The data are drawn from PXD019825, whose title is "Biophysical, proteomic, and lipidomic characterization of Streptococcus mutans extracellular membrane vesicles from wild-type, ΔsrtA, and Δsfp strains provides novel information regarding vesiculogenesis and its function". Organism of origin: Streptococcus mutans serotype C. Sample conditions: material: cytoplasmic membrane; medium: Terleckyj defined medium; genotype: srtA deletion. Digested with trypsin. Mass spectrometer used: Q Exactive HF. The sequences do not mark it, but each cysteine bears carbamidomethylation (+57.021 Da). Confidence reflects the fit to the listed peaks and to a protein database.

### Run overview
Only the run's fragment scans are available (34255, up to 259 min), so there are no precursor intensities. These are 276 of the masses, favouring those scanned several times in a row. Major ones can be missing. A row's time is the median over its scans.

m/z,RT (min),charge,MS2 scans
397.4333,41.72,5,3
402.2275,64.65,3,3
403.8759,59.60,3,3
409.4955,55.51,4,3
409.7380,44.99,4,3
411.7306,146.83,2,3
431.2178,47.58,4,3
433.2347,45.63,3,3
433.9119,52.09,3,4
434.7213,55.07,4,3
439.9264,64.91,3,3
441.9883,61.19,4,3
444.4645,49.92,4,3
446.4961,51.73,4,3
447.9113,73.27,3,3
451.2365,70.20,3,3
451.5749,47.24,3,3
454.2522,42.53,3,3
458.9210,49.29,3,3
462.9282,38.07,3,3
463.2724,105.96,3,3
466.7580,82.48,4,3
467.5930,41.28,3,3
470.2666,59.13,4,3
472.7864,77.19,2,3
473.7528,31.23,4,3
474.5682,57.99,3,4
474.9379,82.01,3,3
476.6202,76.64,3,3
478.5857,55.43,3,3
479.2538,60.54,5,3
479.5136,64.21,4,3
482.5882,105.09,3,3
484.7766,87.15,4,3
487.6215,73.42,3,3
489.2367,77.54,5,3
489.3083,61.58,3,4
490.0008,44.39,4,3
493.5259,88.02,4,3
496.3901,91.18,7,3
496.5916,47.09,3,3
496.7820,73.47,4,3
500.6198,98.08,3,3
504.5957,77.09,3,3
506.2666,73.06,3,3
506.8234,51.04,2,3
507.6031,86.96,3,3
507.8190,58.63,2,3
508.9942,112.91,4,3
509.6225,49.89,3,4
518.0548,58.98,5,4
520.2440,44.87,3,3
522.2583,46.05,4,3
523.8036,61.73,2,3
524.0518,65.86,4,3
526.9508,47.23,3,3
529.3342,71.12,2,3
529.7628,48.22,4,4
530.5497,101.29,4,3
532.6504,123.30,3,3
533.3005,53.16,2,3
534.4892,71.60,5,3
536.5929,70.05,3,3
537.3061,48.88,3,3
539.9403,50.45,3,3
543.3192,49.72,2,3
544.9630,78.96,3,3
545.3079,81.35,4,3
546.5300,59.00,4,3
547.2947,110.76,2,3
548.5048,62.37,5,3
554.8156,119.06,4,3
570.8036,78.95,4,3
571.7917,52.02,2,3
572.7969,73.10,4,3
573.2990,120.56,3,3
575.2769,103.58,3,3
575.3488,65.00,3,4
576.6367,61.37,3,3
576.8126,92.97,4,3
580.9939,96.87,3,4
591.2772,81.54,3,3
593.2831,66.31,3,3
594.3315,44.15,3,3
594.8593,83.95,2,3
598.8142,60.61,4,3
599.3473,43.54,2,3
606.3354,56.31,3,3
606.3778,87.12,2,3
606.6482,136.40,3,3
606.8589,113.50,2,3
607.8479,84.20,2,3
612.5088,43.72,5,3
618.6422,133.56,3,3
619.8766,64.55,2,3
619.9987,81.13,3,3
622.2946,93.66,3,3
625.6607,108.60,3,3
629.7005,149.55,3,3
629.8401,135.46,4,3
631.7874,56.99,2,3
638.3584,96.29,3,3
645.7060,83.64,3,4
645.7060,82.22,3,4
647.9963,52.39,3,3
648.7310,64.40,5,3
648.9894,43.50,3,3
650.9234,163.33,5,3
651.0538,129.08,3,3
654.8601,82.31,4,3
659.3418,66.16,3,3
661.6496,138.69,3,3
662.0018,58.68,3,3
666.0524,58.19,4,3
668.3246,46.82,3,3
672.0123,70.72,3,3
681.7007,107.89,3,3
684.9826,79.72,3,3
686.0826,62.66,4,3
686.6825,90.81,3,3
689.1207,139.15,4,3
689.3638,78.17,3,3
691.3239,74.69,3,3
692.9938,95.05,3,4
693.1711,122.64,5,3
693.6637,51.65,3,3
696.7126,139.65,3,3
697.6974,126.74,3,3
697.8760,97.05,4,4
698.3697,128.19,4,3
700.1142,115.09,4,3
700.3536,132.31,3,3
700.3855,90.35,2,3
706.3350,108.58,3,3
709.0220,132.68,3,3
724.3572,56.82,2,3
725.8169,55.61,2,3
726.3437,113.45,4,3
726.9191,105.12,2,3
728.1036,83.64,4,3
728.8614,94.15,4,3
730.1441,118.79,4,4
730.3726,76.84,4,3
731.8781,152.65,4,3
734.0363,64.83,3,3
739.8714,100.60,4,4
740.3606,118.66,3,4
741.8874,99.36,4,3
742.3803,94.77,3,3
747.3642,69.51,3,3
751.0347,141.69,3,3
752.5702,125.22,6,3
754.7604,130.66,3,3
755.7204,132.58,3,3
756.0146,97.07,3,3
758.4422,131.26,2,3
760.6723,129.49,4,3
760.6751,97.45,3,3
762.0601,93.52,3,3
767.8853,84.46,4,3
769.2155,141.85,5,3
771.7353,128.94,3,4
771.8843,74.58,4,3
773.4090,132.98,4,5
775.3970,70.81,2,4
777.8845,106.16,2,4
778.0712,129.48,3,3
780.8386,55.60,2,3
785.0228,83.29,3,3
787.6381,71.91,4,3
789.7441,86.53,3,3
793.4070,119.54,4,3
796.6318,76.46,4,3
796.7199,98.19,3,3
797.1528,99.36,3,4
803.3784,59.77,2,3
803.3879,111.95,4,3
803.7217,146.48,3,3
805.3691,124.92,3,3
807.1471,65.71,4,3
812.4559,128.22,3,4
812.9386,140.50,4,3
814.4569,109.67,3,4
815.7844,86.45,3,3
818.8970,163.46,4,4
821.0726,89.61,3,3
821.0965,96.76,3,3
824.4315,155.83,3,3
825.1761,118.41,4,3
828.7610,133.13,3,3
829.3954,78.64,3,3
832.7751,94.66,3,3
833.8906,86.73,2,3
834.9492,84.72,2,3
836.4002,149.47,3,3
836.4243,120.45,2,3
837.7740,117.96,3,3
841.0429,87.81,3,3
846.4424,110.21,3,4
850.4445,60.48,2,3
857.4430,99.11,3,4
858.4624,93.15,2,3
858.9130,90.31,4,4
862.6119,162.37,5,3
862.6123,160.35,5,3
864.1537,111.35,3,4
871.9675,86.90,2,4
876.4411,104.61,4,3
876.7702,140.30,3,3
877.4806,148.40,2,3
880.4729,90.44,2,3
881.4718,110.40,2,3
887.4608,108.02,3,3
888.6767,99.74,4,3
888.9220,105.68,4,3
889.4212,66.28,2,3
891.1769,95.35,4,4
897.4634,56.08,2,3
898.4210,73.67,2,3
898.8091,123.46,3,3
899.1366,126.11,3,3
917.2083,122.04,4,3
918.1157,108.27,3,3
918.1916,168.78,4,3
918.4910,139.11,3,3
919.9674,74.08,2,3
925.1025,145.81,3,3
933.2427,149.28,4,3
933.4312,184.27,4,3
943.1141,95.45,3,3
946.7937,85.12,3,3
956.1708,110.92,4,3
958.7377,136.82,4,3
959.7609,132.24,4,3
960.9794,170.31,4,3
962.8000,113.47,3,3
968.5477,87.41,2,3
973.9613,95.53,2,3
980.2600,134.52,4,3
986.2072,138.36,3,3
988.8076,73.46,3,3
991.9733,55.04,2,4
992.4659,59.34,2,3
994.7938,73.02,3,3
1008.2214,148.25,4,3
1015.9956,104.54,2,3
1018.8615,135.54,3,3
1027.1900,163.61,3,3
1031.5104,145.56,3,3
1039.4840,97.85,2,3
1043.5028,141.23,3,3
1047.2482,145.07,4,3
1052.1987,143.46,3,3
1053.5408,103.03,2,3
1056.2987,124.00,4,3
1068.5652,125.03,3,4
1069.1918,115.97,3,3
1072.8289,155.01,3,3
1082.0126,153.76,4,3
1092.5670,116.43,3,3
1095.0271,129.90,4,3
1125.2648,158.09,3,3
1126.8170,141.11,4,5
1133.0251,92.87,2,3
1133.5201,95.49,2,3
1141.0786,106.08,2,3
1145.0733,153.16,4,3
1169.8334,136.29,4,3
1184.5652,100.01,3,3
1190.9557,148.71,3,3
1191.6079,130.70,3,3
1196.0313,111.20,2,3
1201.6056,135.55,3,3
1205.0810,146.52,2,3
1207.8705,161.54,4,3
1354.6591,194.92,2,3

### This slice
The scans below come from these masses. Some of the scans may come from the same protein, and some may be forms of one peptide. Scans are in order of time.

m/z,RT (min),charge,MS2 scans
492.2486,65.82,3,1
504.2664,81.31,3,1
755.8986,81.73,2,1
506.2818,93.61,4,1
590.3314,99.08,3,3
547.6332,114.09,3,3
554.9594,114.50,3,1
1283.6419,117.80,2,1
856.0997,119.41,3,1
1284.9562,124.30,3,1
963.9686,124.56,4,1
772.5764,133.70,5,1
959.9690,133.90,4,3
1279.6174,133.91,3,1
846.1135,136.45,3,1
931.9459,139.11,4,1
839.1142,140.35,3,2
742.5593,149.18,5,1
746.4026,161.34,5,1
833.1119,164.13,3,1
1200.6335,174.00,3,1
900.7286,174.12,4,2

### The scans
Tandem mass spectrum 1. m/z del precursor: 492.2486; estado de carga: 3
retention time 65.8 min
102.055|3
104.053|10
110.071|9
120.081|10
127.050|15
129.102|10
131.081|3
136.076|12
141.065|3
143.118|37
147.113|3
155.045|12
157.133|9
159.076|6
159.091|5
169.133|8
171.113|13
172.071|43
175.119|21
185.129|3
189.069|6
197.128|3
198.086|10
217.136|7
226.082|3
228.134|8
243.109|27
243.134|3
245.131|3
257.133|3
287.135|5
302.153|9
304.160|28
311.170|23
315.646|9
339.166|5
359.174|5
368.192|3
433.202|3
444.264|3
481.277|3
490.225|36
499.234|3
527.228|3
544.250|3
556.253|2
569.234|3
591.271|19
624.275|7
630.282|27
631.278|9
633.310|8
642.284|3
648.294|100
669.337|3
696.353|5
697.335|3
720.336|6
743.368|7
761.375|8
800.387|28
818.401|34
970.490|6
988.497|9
Sequence: GNALMGIGIGTGEER
Conf.: 99%
Protein: Cell division protein FtsZ (ftsZ, Q8DVD9)
Peak identities:
mz,ion
175.119,y1+
304.160,y2+
433.202,y3+
490.225,y4+
591.271,y5+
648.294,y6+
761.375,y7+
818.401,y8+
988.497,y10+
172.071,b2+
243.109,b3+
544.250,b6+
287.135,y2-NH3+
630.282,y6-H2O+
315.646,y6-H2O++
743.368,y7-H2O+
800.387,y8-H2O+
970.490,y10-H2O+
155.045,b2-NH3+
226.082,b3-NH3+
339.166,b4-NH3+
527.228,b6-NH3+
696.353,b8-H2O+
697.335,b8-NH3+
131.081,int. GT-CO
141.065,int. GT-H2O
143.118,int. GI-CO
157.133,int. AL-CO
159.076,int. GT
171.113,int. GI
185.129,int. AL
189.069,int. MG
217.136,int. LM-CO
228.134,int. GIG
245.131,int. LM
302.153,int. LMG
359.174,int. MGIG
102.055,Imm-E
104.053,Imm-M

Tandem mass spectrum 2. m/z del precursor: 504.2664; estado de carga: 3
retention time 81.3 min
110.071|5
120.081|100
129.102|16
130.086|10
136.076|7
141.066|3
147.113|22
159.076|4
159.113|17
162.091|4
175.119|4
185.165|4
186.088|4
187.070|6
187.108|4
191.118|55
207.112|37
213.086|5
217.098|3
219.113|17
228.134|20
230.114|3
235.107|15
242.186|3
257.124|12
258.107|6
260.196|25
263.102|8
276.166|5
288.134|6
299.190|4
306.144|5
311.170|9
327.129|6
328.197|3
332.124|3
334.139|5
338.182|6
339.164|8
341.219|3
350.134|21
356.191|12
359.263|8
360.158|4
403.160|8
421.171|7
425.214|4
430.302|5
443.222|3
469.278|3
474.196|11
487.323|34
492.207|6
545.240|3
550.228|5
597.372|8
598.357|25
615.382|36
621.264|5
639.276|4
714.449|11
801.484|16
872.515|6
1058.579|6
Sequence: AFSFDAASVQGAVIK
Conf.: 99%
Protein: Cell division protein FtsZ (ftsZ, Q8DVD9)
Peak identities:
mz,ion
147.113,y1+
260.196,y2+
359.263,y3+
430.302,y4+
487.323,y5+
615.382,y6+
714.449,y7+
801.484,y8+
872.515,y9+
1058.579,y11+
219.113,b2+
306.144,b3+
639.276,b6+
129.102,y1-H2O+
130.086,y1-NH3+
242.186,y2-H2O+
598.357,y6-NH3+
288.134,b3-H2O+
550.228,b5-H2O+
621.264,b6-H2O+
191.118,a2+
141.066,int. AS-H2O
159.076,int. AS
159.113,int. SV-CO
186.088,int. QG
187.070,int. DA
187.108,int. SV
207.112,int. FS-CO
217.098,int. FS-H2O
228.134,int. VQ
230.114,int. AAS
235.107,int. FS
257.124,int. QGA
258.107,int. DAA
263.102,int. FD
332.124,int. SFD-H2O
334.139,int. FDA
341.219,int. GAVI
350.134,int. SFD
356.191,int. VQGA
421.171,int. SFDA
120.081,Imm-F

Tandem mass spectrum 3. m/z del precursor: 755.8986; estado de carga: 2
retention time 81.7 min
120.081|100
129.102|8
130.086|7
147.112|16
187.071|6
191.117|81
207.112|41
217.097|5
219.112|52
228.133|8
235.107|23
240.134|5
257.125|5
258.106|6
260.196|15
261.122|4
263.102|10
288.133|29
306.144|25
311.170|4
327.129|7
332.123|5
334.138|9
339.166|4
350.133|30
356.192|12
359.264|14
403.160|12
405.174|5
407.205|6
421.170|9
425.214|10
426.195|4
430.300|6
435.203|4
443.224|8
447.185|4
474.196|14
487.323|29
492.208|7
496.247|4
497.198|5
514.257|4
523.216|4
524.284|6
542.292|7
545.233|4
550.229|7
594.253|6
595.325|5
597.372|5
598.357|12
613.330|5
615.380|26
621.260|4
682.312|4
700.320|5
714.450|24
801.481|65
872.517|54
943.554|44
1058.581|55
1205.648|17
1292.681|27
Same neutral mass as scan 2, in a different charge state and at about the same time. Shared peaks include that scan's y3+, y4+, y5+, y6+, y7+, y8+, y9+ and y11+.
Sequence: AFSFDAASVQGAVIK
Conf.: 99%
Protein: Cell division protein FtsZ (ftsZ, Q8DVD9)
Peak identities:
mz,ion
147.112,y1+
260.196,y2+
359.264,y3+
430.300,y4+
487.323,y5+
615.380,y6+
714.450,y7+
801.481,y8+
872.517,y9+
943.554,y10+
1058.581,y11+
1205.648,y12+
1292.681,y13+
219.112,b2+
306.144,b3+
129.102,y1-H2O+
130.086,y1-NH3+
598.357,y6-NH3+
288.133,b3-H2O+
435.203,b4-H2O+
550.229,b5-H2O+
621.260,b6-H2O+
191.117,a2+
187.071,int. DA
207.112,int. FS-CO
217.097,int. FS-H2O
228.133,int. VQ
235.107,int. FS
257.125,int. QGA
258.106,int. DAA
263.102,int. FD
332.123,int. SFD-H2O
334.138,int. FDA
350.133,int. SFD
356.192,int. VQGA
405.174,int. FDAA
421.170,int. SFDA
497.198,int. FSFD
120.081,Imm-F

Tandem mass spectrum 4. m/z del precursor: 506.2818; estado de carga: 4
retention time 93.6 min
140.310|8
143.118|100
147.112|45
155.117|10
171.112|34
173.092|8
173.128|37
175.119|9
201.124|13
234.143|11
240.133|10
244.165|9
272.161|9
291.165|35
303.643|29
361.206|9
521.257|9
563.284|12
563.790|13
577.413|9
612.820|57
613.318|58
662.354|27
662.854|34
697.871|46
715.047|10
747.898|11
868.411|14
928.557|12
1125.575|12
Sequence: GLGSLTVAVVTRPFGFEGSK
Conf.: 90%
Protein: Cell division protein FtsZ (ftsZ, Q8DVD9)
Peak identities:
mz,ion
147.112,y1+
234.143,y2+
291.165,y3+
868.411,y8+
1125.575,y10+
563.284,y10++
612.820,y11++
662.354,y12++
697.871,y13++
171.112,b2+
303.643,y6-H2O++
143.118,a2+
173.128,int. SL-CO
201.124,int. SL
272.161,int. TVA
563.790,y10++ M+1
613.318,y11++ M+1
662.854,y12++ M+1

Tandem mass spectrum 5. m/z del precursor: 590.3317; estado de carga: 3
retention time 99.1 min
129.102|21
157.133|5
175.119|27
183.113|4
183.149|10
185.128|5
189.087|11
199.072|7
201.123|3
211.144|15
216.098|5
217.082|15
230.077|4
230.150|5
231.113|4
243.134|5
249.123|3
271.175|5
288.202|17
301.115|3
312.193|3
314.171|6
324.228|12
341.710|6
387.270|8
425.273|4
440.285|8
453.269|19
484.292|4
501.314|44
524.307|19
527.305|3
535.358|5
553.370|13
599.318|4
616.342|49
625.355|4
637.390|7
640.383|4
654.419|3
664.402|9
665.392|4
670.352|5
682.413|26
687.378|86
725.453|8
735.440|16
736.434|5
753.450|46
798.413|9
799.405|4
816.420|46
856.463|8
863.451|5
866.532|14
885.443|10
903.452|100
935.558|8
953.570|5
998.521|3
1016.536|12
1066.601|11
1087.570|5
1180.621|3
Sequence: KTPLLEALSEADNVLR
Conf.: 99%
Protein: Cell division protein FtsZ (ftsZ, Q8DVD9)
Peak identities:
mz,ion
175.119,y1+
288.202,y2+
387.270,y3+
501.314,y4+
616.342,y5+
687.378,y6+
816.420,y7+
903.452,y8+
1016.536,y9+
1087.570,y10+
230.150,b2+
440.285,b4+
553.370,b5+
682.413,b6+
341.710,b6++
753.450,b7+
866.532,b8+
953.570,b9+
271.175,y2-NH3+
484.292,y4-NH3+
599.318,y5-NH3+
670.352,y6-NH3+
798.413,y7-H2O+
885.443,y8-H2O+
998.521,y9-H2O+
535.358,b5-H2O+
664.402,b6-H2O+
665.392,b6-NH3+
735.440,b7-H2O+
935.558,b9-H2O+
654.419,a6+
725.453,a7+
157.133,int. AL-CO
183.113,int. LS-H2O
183.149,int. PL-CO
185.128,int. AL
189.087,int. SE-CO
199.072,int. SE-H2O
201.123,int. LS
211.144,int. PL
217.082,int. SE
230.077,int. DN
243.134,int. LE
301.115,int. ADN
312.193,int. TPL
314.171,int. LEA
324.228,int. PLL
425.273,int. TPLL
453.269,int. PLLE
524.307,int. PLLEA
637.390,int. PLLEAL

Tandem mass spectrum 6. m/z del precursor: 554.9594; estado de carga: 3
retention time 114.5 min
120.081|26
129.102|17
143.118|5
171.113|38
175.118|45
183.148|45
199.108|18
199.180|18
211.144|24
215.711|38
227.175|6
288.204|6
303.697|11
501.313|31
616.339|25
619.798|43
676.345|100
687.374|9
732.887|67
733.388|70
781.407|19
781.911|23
Compared with scan 5, this peptide measures about 106.12 Da lighter. Recurring here: scan 5's y1+, y2+, y4+, y5+ and y6+.
Sequence: TPLLEALSEADNVLR + a sodium ion in place of a proton (+21.982 Da) (site open)
Conf.: 90%
Protein: Cell division protein FtsZ (ftsZ, Q8DVD9)
Peak identities:
mz,ion
175.118,y1+
288.204,y2+
501.313,y4+
616.339,y5+
687.374,y6+
619.798,y11++
676.345,y12++
732.887,y13++
781.407,y14++
199.108,b2+
171.113,a2+
183.148,int. PL-CO
199.180,int. LL-CO
211.144,int. PL
227.175,int. LL
733.388,y13++ M+1
781.911,y14++ M+1

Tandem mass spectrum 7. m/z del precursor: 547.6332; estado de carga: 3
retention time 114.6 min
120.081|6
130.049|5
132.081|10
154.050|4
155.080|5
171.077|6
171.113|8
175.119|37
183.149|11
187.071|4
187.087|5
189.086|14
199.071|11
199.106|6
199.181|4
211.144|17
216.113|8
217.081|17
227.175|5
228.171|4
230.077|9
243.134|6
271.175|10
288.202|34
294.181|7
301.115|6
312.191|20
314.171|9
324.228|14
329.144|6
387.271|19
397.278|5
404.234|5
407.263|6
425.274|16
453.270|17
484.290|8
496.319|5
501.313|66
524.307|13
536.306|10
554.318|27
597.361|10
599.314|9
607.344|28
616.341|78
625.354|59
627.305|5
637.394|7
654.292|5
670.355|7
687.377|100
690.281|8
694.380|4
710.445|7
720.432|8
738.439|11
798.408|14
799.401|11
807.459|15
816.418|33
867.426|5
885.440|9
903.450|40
Compared with scan 6, the neutral mass is about 21.98 Da lighter. The peaks in common include that scan's b2+, y1+, y2+, y4+, y5+ and y6+.
Sequence: TPLLEALSEADNVLR
Conf.: 99%
Protein: Cell division protein FtsZ (ftsZ, Q8DVD9)
Peak identities:
mz,ion
175.119,y1+
288.202,y2+
387.271,y3+
501.313,y4+
616.341,y5+
687.377,y6+
816.418,y7+
903.450,y8+
199.106,b2+
312.191,b3+
425.274,b4+
554.318,b5+
625.354,b6+
738.439,b7+
271.175,y2-NH3+
484.290,y4-NH3+
599.314,y5-NH3+
670.355,y6-NH3+
798.408,y7-H2O+
885.440,y8-H2O+
294.181,b3-H2O+
407.263,b4-H2O+
536.306,b5-H2O+
607.344,b6-H2O+
720.432,b7-H2O+
807.459,b8-H2O+
171.113,a2+
397.278,a4+
597.361,a6+
710.445,a7+
183.149,int. PL-CO
187.071,int. AD
189.086,int. SE-CO
199.071,int. SE-H2O
199.181,int. LL-CO
211.144,int. PL
217.081,int. SE
227.175,int. LL
230.077,int. DN
243.134,int. LE
301.115,int. ADN
314.171,int. LEA
324.228,int. PLL
329.144,int. DNV
453.270,int. PLLE
524.307,int. PLLEA
637.394,int. PLLEAL

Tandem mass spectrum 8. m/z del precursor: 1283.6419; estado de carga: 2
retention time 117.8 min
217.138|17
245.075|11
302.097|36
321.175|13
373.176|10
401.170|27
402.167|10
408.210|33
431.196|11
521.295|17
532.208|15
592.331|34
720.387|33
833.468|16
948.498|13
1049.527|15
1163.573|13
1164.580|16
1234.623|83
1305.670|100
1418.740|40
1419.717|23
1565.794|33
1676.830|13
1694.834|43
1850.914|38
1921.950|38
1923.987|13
Sequence: MIDEGVAGVEFIAANTDIQALSSSK
Conf.: 99%
Protein: Cell division protein FtsZ (ftsZ, Q8DVD9)
Peak identities:
mz,ion
321.175,y3+
408.210,y4+
521.295,y5+
592.331,y6+
720.387,y7+
833.468,y8+
948.498,y9+
1049.527,y10+
1163.573,y11+
1234.623,y12+
1305.670,y13+
1418.740,y14+
1565.794,y15+
1694.834,y16+
1850.914,y18+
1921.950,y19+
1676.830,y16-H2O+
217.138,a2+
245.075,int. DE
302.097,int. DEG
1164.580,y11+ M+1

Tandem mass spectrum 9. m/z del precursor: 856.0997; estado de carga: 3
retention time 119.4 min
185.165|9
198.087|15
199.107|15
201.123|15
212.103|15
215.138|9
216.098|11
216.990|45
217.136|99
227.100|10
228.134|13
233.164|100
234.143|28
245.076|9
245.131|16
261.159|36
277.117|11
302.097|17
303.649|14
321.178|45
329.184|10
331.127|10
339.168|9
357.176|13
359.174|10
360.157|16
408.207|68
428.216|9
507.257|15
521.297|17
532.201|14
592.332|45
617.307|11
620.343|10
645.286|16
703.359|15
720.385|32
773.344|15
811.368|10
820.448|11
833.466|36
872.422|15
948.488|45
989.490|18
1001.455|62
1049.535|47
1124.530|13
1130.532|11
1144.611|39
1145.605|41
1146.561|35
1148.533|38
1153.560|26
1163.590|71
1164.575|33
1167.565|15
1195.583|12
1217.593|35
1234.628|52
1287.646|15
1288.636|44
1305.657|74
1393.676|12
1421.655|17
The same neutral mass as scan 8, in a different charge state, but 2 min later. Shared peaks include scan 8's y6+, y7+, y8+, y9+, y10+, y11+, y12+ and y13+.
Sequence: MIDEGVAGVEFIAANTDIQALSSSK
Conf.: 90%
Protein: Cell division protein FtsZ (ftsZ, Q8DVD9)
Peak identities:
mz,ion
234.143,y2+
321.178,y3+
408.207,y4+
521.297,y5+
592.332,y6+
720.385,y7+
833.466,y8+
948.488,y9+
1049.535,y10+
1163.590,y11+
1234.628,y12+
1305.657,y13+
245.131,b2+
360.157,b3+
645.286,b6+
773.344,b8+
872.422,b9+
1001.455,b10+
1148.533,b11+
703.359,y7-NH3+
1146.561,y11-NH3+
1217.593,y12-NH3+
1287.646,y13-H2O+
1288.636,y13-NH3+
217.136,a2+
198.087,int. NT-H2O
201.123,int. LS
216.098,int. NT
228.134,int. GVA
233.164,int. FI-CO
245.076,int. DE
261.159,int. FI
277.117,int. EF
302.097,int. DEG
357.176,int. DIQ

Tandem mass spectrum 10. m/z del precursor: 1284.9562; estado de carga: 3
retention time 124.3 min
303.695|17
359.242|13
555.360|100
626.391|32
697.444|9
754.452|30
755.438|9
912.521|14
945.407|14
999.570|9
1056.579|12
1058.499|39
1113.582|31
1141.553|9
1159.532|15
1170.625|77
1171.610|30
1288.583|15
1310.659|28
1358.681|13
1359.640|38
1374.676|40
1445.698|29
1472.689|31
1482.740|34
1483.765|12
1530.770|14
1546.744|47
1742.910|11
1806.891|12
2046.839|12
Sequence: KAAEESEEALTEALTGADMVFITAGM(+15.99)GGGSGTGAAPVIAR
Conf.: 95%
Protein: Cell division protein FtsZ (ftsZ, Q8DVD9)
Peak identities:
mz,ion
359.242,y3+
555.360,y5+
626.391,y6+
697.444,y7+
754.452,y8+
912.521,y10+
999.570,y11+
1056.579,y12+
1113.582,y13+
1170.625,y14+
1374.676,y16+
1445.698,y17+
1546.744,y18+
1806.891,y20+
945.407,b9+
1058.499,b10+
1159.532,b11+
1288.583,b12+
1359.640,b13+
1472.689,b14+
1742.910,y20-CH4SO+
1141.553,b11-H2O+

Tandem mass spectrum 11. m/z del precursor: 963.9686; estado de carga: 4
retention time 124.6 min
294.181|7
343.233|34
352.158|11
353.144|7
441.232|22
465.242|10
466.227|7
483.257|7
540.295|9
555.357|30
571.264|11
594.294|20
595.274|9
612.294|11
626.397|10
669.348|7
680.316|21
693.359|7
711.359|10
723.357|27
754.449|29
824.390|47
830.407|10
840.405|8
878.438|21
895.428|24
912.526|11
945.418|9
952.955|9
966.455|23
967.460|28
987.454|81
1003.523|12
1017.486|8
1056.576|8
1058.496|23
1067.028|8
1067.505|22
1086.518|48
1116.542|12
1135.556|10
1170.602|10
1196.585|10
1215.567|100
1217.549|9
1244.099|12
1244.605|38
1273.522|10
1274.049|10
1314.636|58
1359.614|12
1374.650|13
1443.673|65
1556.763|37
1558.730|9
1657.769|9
The same neutral mass as scan 10, at another charge and at about the same time. The peaks in common include scan 10's b10+, b13+, y5+, y6+, y8+, y10+, y12+ and y14+.
Sequence: KAAEESEEALTEALTGADMVFITAGM(+15.99)GGGSGTGAAPVIAR
Conf.: 75%
Could also be: KAAEESEEALTEALTGADM(+15.99)VFITAGMGGGSGTGAAPVIAR (15%)
Protein: Cell division protein FtsZ (ftsZ, Q8DVD9)
Peak identities (best match):
mz,ion
555.357,y5+
626.397,y6+
754.449,y8+
912.526,y10+
1056.576,y12+
1170.602,y14+
723.357,y17++
945.418,b9+
1058.496,b10+
1359.614,b13+
680.316,b13++
1067.505,y23-H2O++
571.264,b11-H2O++
Apparently also in the isolation window: GNPTLEVEVYTESGAFGR [z=2] - b5+ 483.257, y6+ 594.294, b6+ 612.294, y8+ 824.390, b8+ 840.405, y9+ 987.454, y10+ 1086.518, y11+ 1215.567, y12+ 1314.636, y13+ 1443.673, y14+ 1556.763

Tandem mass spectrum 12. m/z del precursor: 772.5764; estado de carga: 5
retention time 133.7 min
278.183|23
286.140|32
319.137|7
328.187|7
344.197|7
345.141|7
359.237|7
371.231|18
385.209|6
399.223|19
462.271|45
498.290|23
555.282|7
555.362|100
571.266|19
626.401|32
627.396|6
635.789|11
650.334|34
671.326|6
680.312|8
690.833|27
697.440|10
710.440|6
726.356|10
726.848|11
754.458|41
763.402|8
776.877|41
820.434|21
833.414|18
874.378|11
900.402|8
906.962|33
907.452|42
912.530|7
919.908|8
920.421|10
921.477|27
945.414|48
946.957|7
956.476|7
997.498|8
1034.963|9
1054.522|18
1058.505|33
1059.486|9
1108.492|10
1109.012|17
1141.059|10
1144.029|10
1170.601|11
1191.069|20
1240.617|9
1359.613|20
Sequence: unknown

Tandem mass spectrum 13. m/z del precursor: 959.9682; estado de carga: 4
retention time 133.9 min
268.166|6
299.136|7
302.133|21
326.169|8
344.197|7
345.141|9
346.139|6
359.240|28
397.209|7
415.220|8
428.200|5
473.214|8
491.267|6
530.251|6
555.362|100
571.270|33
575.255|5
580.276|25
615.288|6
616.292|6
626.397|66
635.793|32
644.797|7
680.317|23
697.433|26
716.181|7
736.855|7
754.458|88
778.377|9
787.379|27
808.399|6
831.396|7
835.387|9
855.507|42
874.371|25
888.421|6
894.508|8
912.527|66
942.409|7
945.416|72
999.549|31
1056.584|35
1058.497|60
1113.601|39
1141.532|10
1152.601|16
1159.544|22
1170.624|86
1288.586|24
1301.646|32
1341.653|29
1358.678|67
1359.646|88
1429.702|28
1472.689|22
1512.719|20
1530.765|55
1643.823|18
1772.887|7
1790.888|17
Compared with scan 10, the neutral mass is about 16.00 Da lighter. Shared peaks include that scan's y6+, y7+, y8+, y10+, y11+, y12+, y13+ and y14+. Moved by the same mass: that scan's y16+ to 1358.678, y17+ to 1429.702, y18+ to 1530.765, y20+ to 1790.888.
Sequence: KAAEESEEALTEALTGADMVFITAGMGGGSGTGAAPVIAR
Conf.: 99%
Protein: Cell division protein FtsZ (ftsZ, Q8DVD9)
Peak identities:
mz,ion
359.240,y3+
555.362,y5+
626.397,y6+
697.433,y7+
754.458,y8+
855.507,y9+
912.527,y10+
999.549,y11+
1056.584,y12+
1113.601,y13+
1170.624,y14+
1301.646,y15+
1358.678,y16+
1429.702,y17+
1530.765,y18+
1643.823,y19+
1790.888,y20+
616.292,b6+
874.371,b8+
945.416,b9+
473.214,b9++
1058.497,b10+
1159.544,b11+
580.276,b11++
1288.586,b12+
644.797,b12++
1359.646,b13+
680.317,b13++
1472.689,b14+
736.855,b14++
787.379,b15++
894.508,y10-H2O+
1152.601,y14-H2O+
1341.653,y16-NH3+
1772.887,y20-H2O+
1141.532,b11-H2O+
571.270,b11-H2O++
635.793,b12-H2O++
778.377,b15-H2O++
268.166,int. APV
302.133,int. TEA
345.141,int. TGAD
346.139,int. DMV
415.220,int. EALT
491.267,int. MVFI

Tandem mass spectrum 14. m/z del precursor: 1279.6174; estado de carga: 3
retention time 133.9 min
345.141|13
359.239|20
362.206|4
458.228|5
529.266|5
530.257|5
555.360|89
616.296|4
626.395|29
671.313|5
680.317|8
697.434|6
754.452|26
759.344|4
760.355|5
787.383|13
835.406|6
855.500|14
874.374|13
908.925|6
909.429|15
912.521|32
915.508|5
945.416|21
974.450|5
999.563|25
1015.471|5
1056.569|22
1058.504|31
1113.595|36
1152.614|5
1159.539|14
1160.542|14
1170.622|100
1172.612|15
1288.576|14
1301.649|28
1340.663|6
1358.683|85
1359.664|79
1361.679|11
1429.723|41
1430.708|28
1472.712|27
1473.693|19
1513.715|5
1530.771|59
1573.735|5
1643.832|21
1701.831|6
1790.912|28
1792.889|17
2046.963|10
Same neutral mass as scan 13, at another charge and at about the same time. Recurring here: that scan's y13+, y14+, y15+, y16+, y17+, y18+, y19+ and y20+.
Sequence: KAAEESEEALTEALTGADMVFITAGMGGGSGTGAAPVIAR
Conf.: 90%
Protein: Cell division protein FtsZ (ftsZ, Q8DVD9)
Peak identities:
mz,ion
359.239,y3+
555.360,y5+
626.395,y6+
697.434,y7+
754.452,y8+
855.500,y9+
912.521,y10+
999.563,y11+
1056.569,y12+
1113.595,y13+
1170.622,y14+
1301.649,y15+
1358.683,y16+
1429.723,y17+
1530.771,y18+
1643.832,y19+
1790.912,y20+
529.266,b5+
616.296,b6+
874.374,b8+
945.416,b9+
1058.504,b10+
1159.539,b11+
1288.576,b12+
680.317,b13++
1472.712,b14+
1573.735,b15+
787.383,b15++
1701.831,b17+
908.925,b18++
974.450,b19++
2046.963,b20+
1152.614,y14-H2O+
1340.663,y16-H2O+
1513.715,y18-NH3+
671.313,b13-H2O++
1015.471,b20-NH3++
345.141,int. TGAD
362.206,int. FIT
1160.542,b11+ M+1

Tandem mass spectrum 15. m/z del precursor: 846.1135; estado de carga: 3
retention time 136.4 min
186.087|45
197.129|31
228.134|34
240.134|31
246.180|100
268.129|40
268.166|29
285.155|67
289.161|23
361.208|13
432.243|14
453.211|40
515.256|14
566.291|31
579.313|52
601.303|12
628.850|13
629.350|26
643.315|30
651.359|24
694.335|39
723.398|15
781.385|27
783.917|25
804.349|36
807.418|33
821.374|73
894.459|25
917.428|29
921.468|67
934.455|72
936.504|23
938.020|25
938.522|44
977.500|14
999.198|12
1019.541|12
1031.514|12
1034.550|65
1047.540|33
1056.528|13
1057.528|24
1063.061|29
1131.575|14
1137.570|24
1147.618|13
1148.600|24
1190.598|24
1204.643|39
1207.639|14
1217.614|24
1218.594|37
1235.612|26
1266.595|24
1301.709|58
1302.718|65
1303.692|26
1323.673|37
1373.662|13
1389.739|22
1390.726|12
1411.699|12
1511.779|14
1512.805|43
Sequence: QGVQGITDLITSPGLINLDFADVK plus a sodium ion in place of a proton (+21.982 Da), site not determined
Conf.: 90%
Protein: Cell division protein FtsZ (ftsZ, Q8DVD9)
Peak identities:
mz,ion
246.180,y2+
361.208,y3+
432.243,y4+
579.313,y5+
694.335,y6+
807.418,y7+
921.468,y8+
1034.550,y9+
1147.618,y10+
1204.643,y11+
1301.709,y12+
651.359,y12++
977.500,y18++
186.087,b2+
285.155,b3+
821.374,b8+
934.455,b9+
1047.540,b10+
1148.600,b11+
1235.612,b12+
268.129,b3-NH3+
453.211,b5-NH3+
566.291,b6-NH3+
804.349,b8-NH3+
917.428,b9-NH3+
1131.575,b11-NH3+
1217.614,b12-H2O+
1218.594,b12-NH3+
1019.541,a10+
228.134,int. VQ
268.166,int. PGL
1302.718,y12+ M+1

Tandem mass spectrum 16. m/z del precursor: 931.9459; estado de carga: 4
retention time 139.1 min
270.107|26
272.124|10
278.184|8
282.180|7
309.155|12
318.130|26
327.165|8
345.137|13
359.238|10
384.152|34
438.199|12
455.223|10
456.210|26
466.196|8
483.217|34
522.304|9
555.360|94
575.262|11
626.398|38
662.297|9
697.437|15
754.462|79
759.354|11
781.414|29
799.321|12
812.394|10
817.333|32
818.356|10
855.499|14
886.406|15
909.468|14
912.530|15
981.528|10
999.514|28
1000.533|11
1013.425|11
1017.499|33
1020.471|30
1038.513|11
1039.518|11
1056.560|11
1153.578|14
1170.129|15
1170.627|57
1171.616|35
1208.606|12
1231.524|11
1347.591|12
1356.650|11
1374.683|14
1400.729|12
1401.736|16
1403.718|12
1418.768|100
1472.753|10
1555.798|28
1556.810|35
Compared with scan 10, this peptide measures about 128.09 Da lighter. Recurring here: scan 10's y5+, y6+, y7+, y8+, y10+, y12+, y14+ and y16+. Shifted by that mass: scan 10's b9+ to 817.333 (b8+ here), b13+ to 1231.524 (b12+ here).
Sequence: AAEESEEALTEALTGADMVFITAGM(+15.99)GGGSGTGAAPVIAR
Conf.: 80%
Could also be: AAEESEEALTEALTGADM(+15.99)VFITAGMGGGSGTGAAPVIAR (10%)
Protein: Cell division protein FtsZ (ftsZ, Q8DVD9)
Peak identities (best match):
mz,ion
359.238,y3+
555.360,y5+
278.184,y5++
626.398,y6+
697.437,y7+
754.462,y8+
855.499,y9+
912.530,y10+
1056.560,y12+
1170.627,y14+
1374.683,y16+
272.124,b3+
817.333,b8+
1231.524,b12+
1153.578,y14-NH3+
1356.650,y16-H2O+
799.321,b8-H2O+
1013.425,b10-H2O+
345.137,int. TGAD

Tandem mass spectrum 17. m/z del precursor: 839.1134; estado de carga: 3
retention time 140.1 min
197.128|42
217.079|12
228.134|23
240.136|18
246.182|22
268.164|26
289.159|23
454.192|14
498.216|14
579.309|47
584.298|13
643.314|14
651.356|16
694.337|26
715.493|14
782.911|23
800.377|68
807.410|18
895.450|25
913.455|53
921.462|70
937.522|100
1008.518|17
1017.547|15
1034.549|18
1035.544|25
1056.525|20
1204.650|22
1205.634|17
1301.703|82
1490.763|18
Compared with scan 15, this peptide measures about 21.00 Da lighter. Recurring here: scan 15's y5+, y6+, y7+, y8+, y9+, y11+, y12+ and y12++. Moved by the same mass: that scan's b8+ to 800.377, b9+ to 913.455.
Sequence: QGVQ(+0.98)GITDLITSPGLINLDFADVK
Conf.: 75%
Could also be: Q(+0.98)GVQGITDLITSPGLINLDFADVK (10%)
Protein: Cell division protein FtsZ (ftsZ, Q8DVD9)
Peak identities (best match):
mz,ion
246.182,y2+
579.309,y5+
694.337,y6+
807.410,y7+
921.462,y8+
1034.549,y9+
1204.650,y11+
1301.703,y12+
651.356,y12++
584.298,b6+
800.377,b8+
913.455,b9+
454.192,b5-NH3+
895.450,b9-H2O+
1008.518,b10-H2O+
217.079,int. TD
228.134,int. IN
268.164,int. PGL

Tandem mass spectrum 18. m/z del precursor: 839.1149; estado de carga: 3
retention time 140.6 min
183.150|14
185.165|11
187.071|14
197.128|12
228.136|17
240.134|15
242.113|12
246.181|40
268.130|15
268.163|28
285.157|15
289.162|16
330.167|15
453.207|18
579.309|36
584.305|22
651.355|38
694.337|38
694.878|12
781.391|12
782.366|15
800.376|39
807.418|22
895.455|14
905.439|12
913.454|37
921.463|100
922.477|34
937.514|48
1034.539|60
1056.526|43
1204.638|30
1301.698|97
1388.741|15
Sequence: Q(+0.98)GVQGITDLITSPGLINLDFADVK
Conf.: 45%
Could also be: QGVQ(+0.98)GITDLITSPGLINLDFADVK (45%)
Protein: Cell division protein FtsZ (ftsZ, Q8DVD9)
Peak identities (best match):
mz,ion
246.181,y2+
579.309,y5+
694.337,y6+
807.418,y7+
921.463,y8+
1034.539,y9+
1204.638,y11+
1301.698,y12+
651.355,y12++
1388.741,y13+
694.878,y13++
187.071,b2+
584.305,b6+
800.376,b8+
913.454,b9+
268.130,b3-H2O+
453.207,b5-H2O+
782.366,b8-H2O+
895.455,b9-H2O+
242.113,int. SPG
268.163,int. PGL
285.157,int. GVQ
330.167,int. ITD

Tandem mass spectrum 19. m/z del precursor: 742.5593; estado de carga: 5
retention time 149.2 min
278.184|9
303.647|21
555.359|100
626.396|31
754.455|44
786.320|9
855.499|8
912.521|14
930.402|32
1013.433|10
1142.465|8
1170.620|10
Against scan 14, the neutral mass is about 128.07 Da lighter. Shared peaks include scan 14's y5+, y6+, y8+, y9+, y10+ and y14+.
Sequence: AAEESEEALTEALTGADMVFITAGMGGGSGTGAAPVIAR
Conf.: 60%
Protein: Cell division protein FtsZ (ftsZ, Q8DVD9), if the peptide is right
Peak identities:
mz,ion
555.359,y5+
278.184,y5++
626.396,y6+
754.455,y8+
855.499,y9+
912.521,y10+
1170.620,y14+
930.402,b9+
1013.433,b10-H2O+

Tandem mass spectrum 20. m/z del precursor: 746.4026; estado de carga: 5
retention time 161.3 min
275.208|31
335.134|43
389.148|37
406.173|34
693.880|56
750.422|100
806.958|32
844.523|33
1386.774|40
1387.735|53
Sequence: GNYAIEGINELRDEVDTLLIISNNNLLEIVDKK
Conf.: 60%
Protein: Cell division protein FtsZ (ftsZ, Q8DVD9), if the peptide is right
Peak identities:
mz,ion
275.208,y2+
844.523,y7+
1386.774,y12+
693.880,y12++
750.422,y13++
806.958,y14++
335.134,b3+
406.173,b4+
389.148,b4-NH3+

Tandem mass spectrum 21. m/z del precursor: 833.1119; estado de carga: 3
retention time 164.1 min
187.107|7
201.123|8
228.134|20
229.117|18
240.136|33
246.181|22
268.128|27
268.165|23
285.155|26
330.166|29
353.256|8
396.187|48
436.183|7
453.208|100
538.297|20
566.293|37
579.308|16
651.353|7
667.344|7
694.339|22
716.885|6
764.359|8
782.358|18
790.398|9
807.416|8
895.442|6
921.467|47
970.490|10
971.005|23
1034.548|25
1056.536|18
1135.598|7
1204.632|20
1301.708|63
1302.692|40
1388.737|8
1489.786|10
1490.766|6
Compared with scan 15, this peptide measures about 39.00 Da lighter. Shared peaks include scan 15's y2+, y5+, y6+, y7+, y8+, y9+, y12+ and y12++. Moved by the same mass: that scan's b8+ to 782.358, b9+ to 895.442.
Sequence: (-17.03)-QGVQGITDLITSPGLINLDFADVK
Conf.: 99%
Protein: Cell division protein FtsZ (ftsZ, Q8DVD9)
Peak identities:
mz,ion
246.181,y2+
579.308,y5+
694.339,y6+
807.416,y7+
921.467,y8+
1034.548,y9+
1301.708,y12+
651.353,y12++
1388.737,y13+
1489.786,y14+
268.128,b3+
396.187,b4+
453.208,b5+
566.293,b6+
667.344,b7+
782.358,b8+
895.442,b9+
790.398,y7-NH3+
436.183,b5-NH3+
764.359,b8-H2O+
240.136,a3+
538.297,a6+
201.123,int. DL-CO
228.134,int. VQ
229.117,int. DL
268.165,int. PGL
285.155,int. GVQ
330.166,int. ITD

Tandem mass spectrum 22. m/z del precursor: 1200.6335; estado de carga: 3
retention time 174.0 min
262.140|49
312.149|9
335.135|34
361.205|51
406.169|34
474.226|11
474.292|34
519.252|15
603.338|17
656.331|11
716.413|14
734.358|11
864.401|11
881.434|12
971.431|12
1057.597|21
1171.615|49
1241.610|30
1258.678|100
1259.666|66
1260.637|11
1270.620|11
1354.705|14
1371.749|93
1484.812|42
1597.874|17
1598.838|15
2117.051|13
Sequence: GNYAIEGINELRDEVDTLLIISNNNLLEIVDK
Conf.: 90%
Protein: Cell division protein FtsZ (ftsZ, Q8DVD9)
Peak identities:
mz,ion
262.140,y2+
361.205,y3+
474.292,y4+
603.338,y5+
716.413,y6+
1057.597,y9+
1171.615,y10+
1258.678,y11+
1371.749,y12+
1484.812,y13+
1597.874,y28++
335.135,b3+
406.169,b4+
519.252,b5+
1354.705,y12-NH3+

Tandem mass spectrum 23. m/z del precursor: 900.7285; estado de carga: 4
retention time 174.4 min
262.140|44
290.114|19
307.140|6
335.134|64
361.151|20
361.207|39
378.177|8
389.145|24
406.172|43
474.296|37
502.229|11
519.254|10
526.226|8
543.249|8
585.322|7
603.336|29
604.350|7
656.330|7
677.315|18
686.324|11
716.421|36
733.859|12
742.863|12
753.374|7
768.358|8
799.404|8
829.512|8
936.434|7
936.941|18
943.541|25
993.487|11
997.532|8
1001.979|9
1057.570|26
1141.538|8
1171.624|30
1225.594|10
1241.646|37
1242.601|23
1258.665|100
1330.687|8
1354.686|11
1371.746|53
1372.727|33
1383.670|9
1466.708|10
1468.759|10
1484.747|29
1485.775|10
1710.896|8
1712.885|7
The same neutral mass as scan 22, at another charge and at about the same time. Shared peaks include that scan's y2+, y3+, y4+, y5+, y6+, y10+, y11+ and y12+.
Sequence: GNYAIEGINELRDEVDTLLIISNNNLLEIVDK
Conf.: 99%
Protein: Cell division protein FtsZ (ftsZ, Q8DVD9)
Peak identities:
mz,ion
262.140,y2+
361.207,y3+
474.296,y4+
603.336,y5+
716.421,y6+
829.512,y7+
943.541,y8+
1057.570,y9+
1171.624,y10+
1258.665,y11+
1371.746,y12+
335.134,b3+
406.172,b4+
519.254,b5+
1330.687,b12+
1001.979,b18++
585.322,y5-H2O+
1241.646,y11-NH3+
389.145,b4-NH3+
502.229,b5-NH3+
936.434,b17-H2O++
936.941,b17-NH3++
993.487,b18-NH3++
307.140,a3+
378.177,a4+

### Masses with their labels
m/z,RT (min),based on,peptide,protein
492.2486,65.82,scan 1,GNALMGIGIGTGEER,ftsZ
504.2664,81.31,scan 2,AFSFDAASVQGAVIK,ftsZ
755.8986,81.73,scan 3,AFSFDAASVQGAVIK,ftsZ
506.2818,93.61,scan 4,GLGSLTVAVVTRPFGFEGSK,ftsZ
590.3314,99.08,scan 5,KTPLLEALSEADNVLR,ftsZ
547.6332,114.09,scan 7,TPLLEALSEADNVLR,ftsZ
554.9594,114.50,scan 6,TPLLEALSEADNVLR with a sodium ion in place of a proton (+21.982 Da); the site is not settled,ftsZ
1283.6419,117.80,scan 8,MIDEGVAGVEFIAANTDIQALSSSK,ftsZ
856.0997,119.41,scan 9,MIDEGVAGVEFIAANTDIQALSSSK,ftsZ
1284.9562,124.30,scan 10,KAAEESEEALTEALTGADMVFITAGM(+15.99)GGGSGTGAAPVIAR,ftsZ
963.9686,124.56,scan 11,KAAEESEEALTEALTGADMVFITAGM(+15.99)GGGSGTGAAPVIAR (site uncertain),ftsZ
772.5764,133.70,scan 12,unknown,-
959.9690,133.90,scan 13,KAAEESEEALTEALTGADMVFITAGMGGGSGTGAAPVIAR,ftsZ
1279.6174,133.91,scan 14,KAAEESEEALTEALTGADMVFITAGMGGGSGTGAAPVIAR,ftsZ
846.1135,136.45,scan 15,"QGVQGITDLITSPGLINLDFADVK, carrying a sodium ion in place of a proton (+21.982 Da) at an undetermined site",ftsZ
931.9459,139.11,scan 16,AAEESEEALTEALTGADMVFITAGM(+15.99)GGGSGTGAAPVIAR (site uncertain),ftsZ
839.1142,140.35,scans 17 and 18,QGVQ(+0.98)GITDLITSPGLINLDFADVK (site uncertain),ftsZ
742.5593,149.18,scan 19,AAEESEEALTEALTGADMVFITAGMGGGSGTGAAPVIAR (uncertain),"ftsZ, if the peptide is right"
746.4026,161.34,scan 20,GNYAIEGINELRDEVDTLLIISNNNLLEIVDKK (uncertain),"ftsZ, if the peptide is right"
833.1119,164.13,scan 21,(-17.03)-QGVQGITDLITSPGLINLDFADVK,ftsZ
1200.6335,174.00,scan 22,GNYAIEGINELRDEVDTLLIISNNNLLEIVDK,ftsZ
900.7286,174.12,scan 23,GNYAIEGINELRDEVDTLLIISNNNLLEIVDK,ftsZ

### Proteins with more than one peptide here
- Scans 1, 2, 3, 4, 5, 6, 7, 8, 9, 10, 11, 13, 14, 15, 16, 17, 18, 21, 22 and 23: 10 peptides of Cell division protein FtsZ (ftsZ, Q8DVD9). These scans cover residues 2-16, 31-55, 81-120, 124-143, 145-216 and 223-237 of its 434 residues. Scans 19 and 20 may belong here too.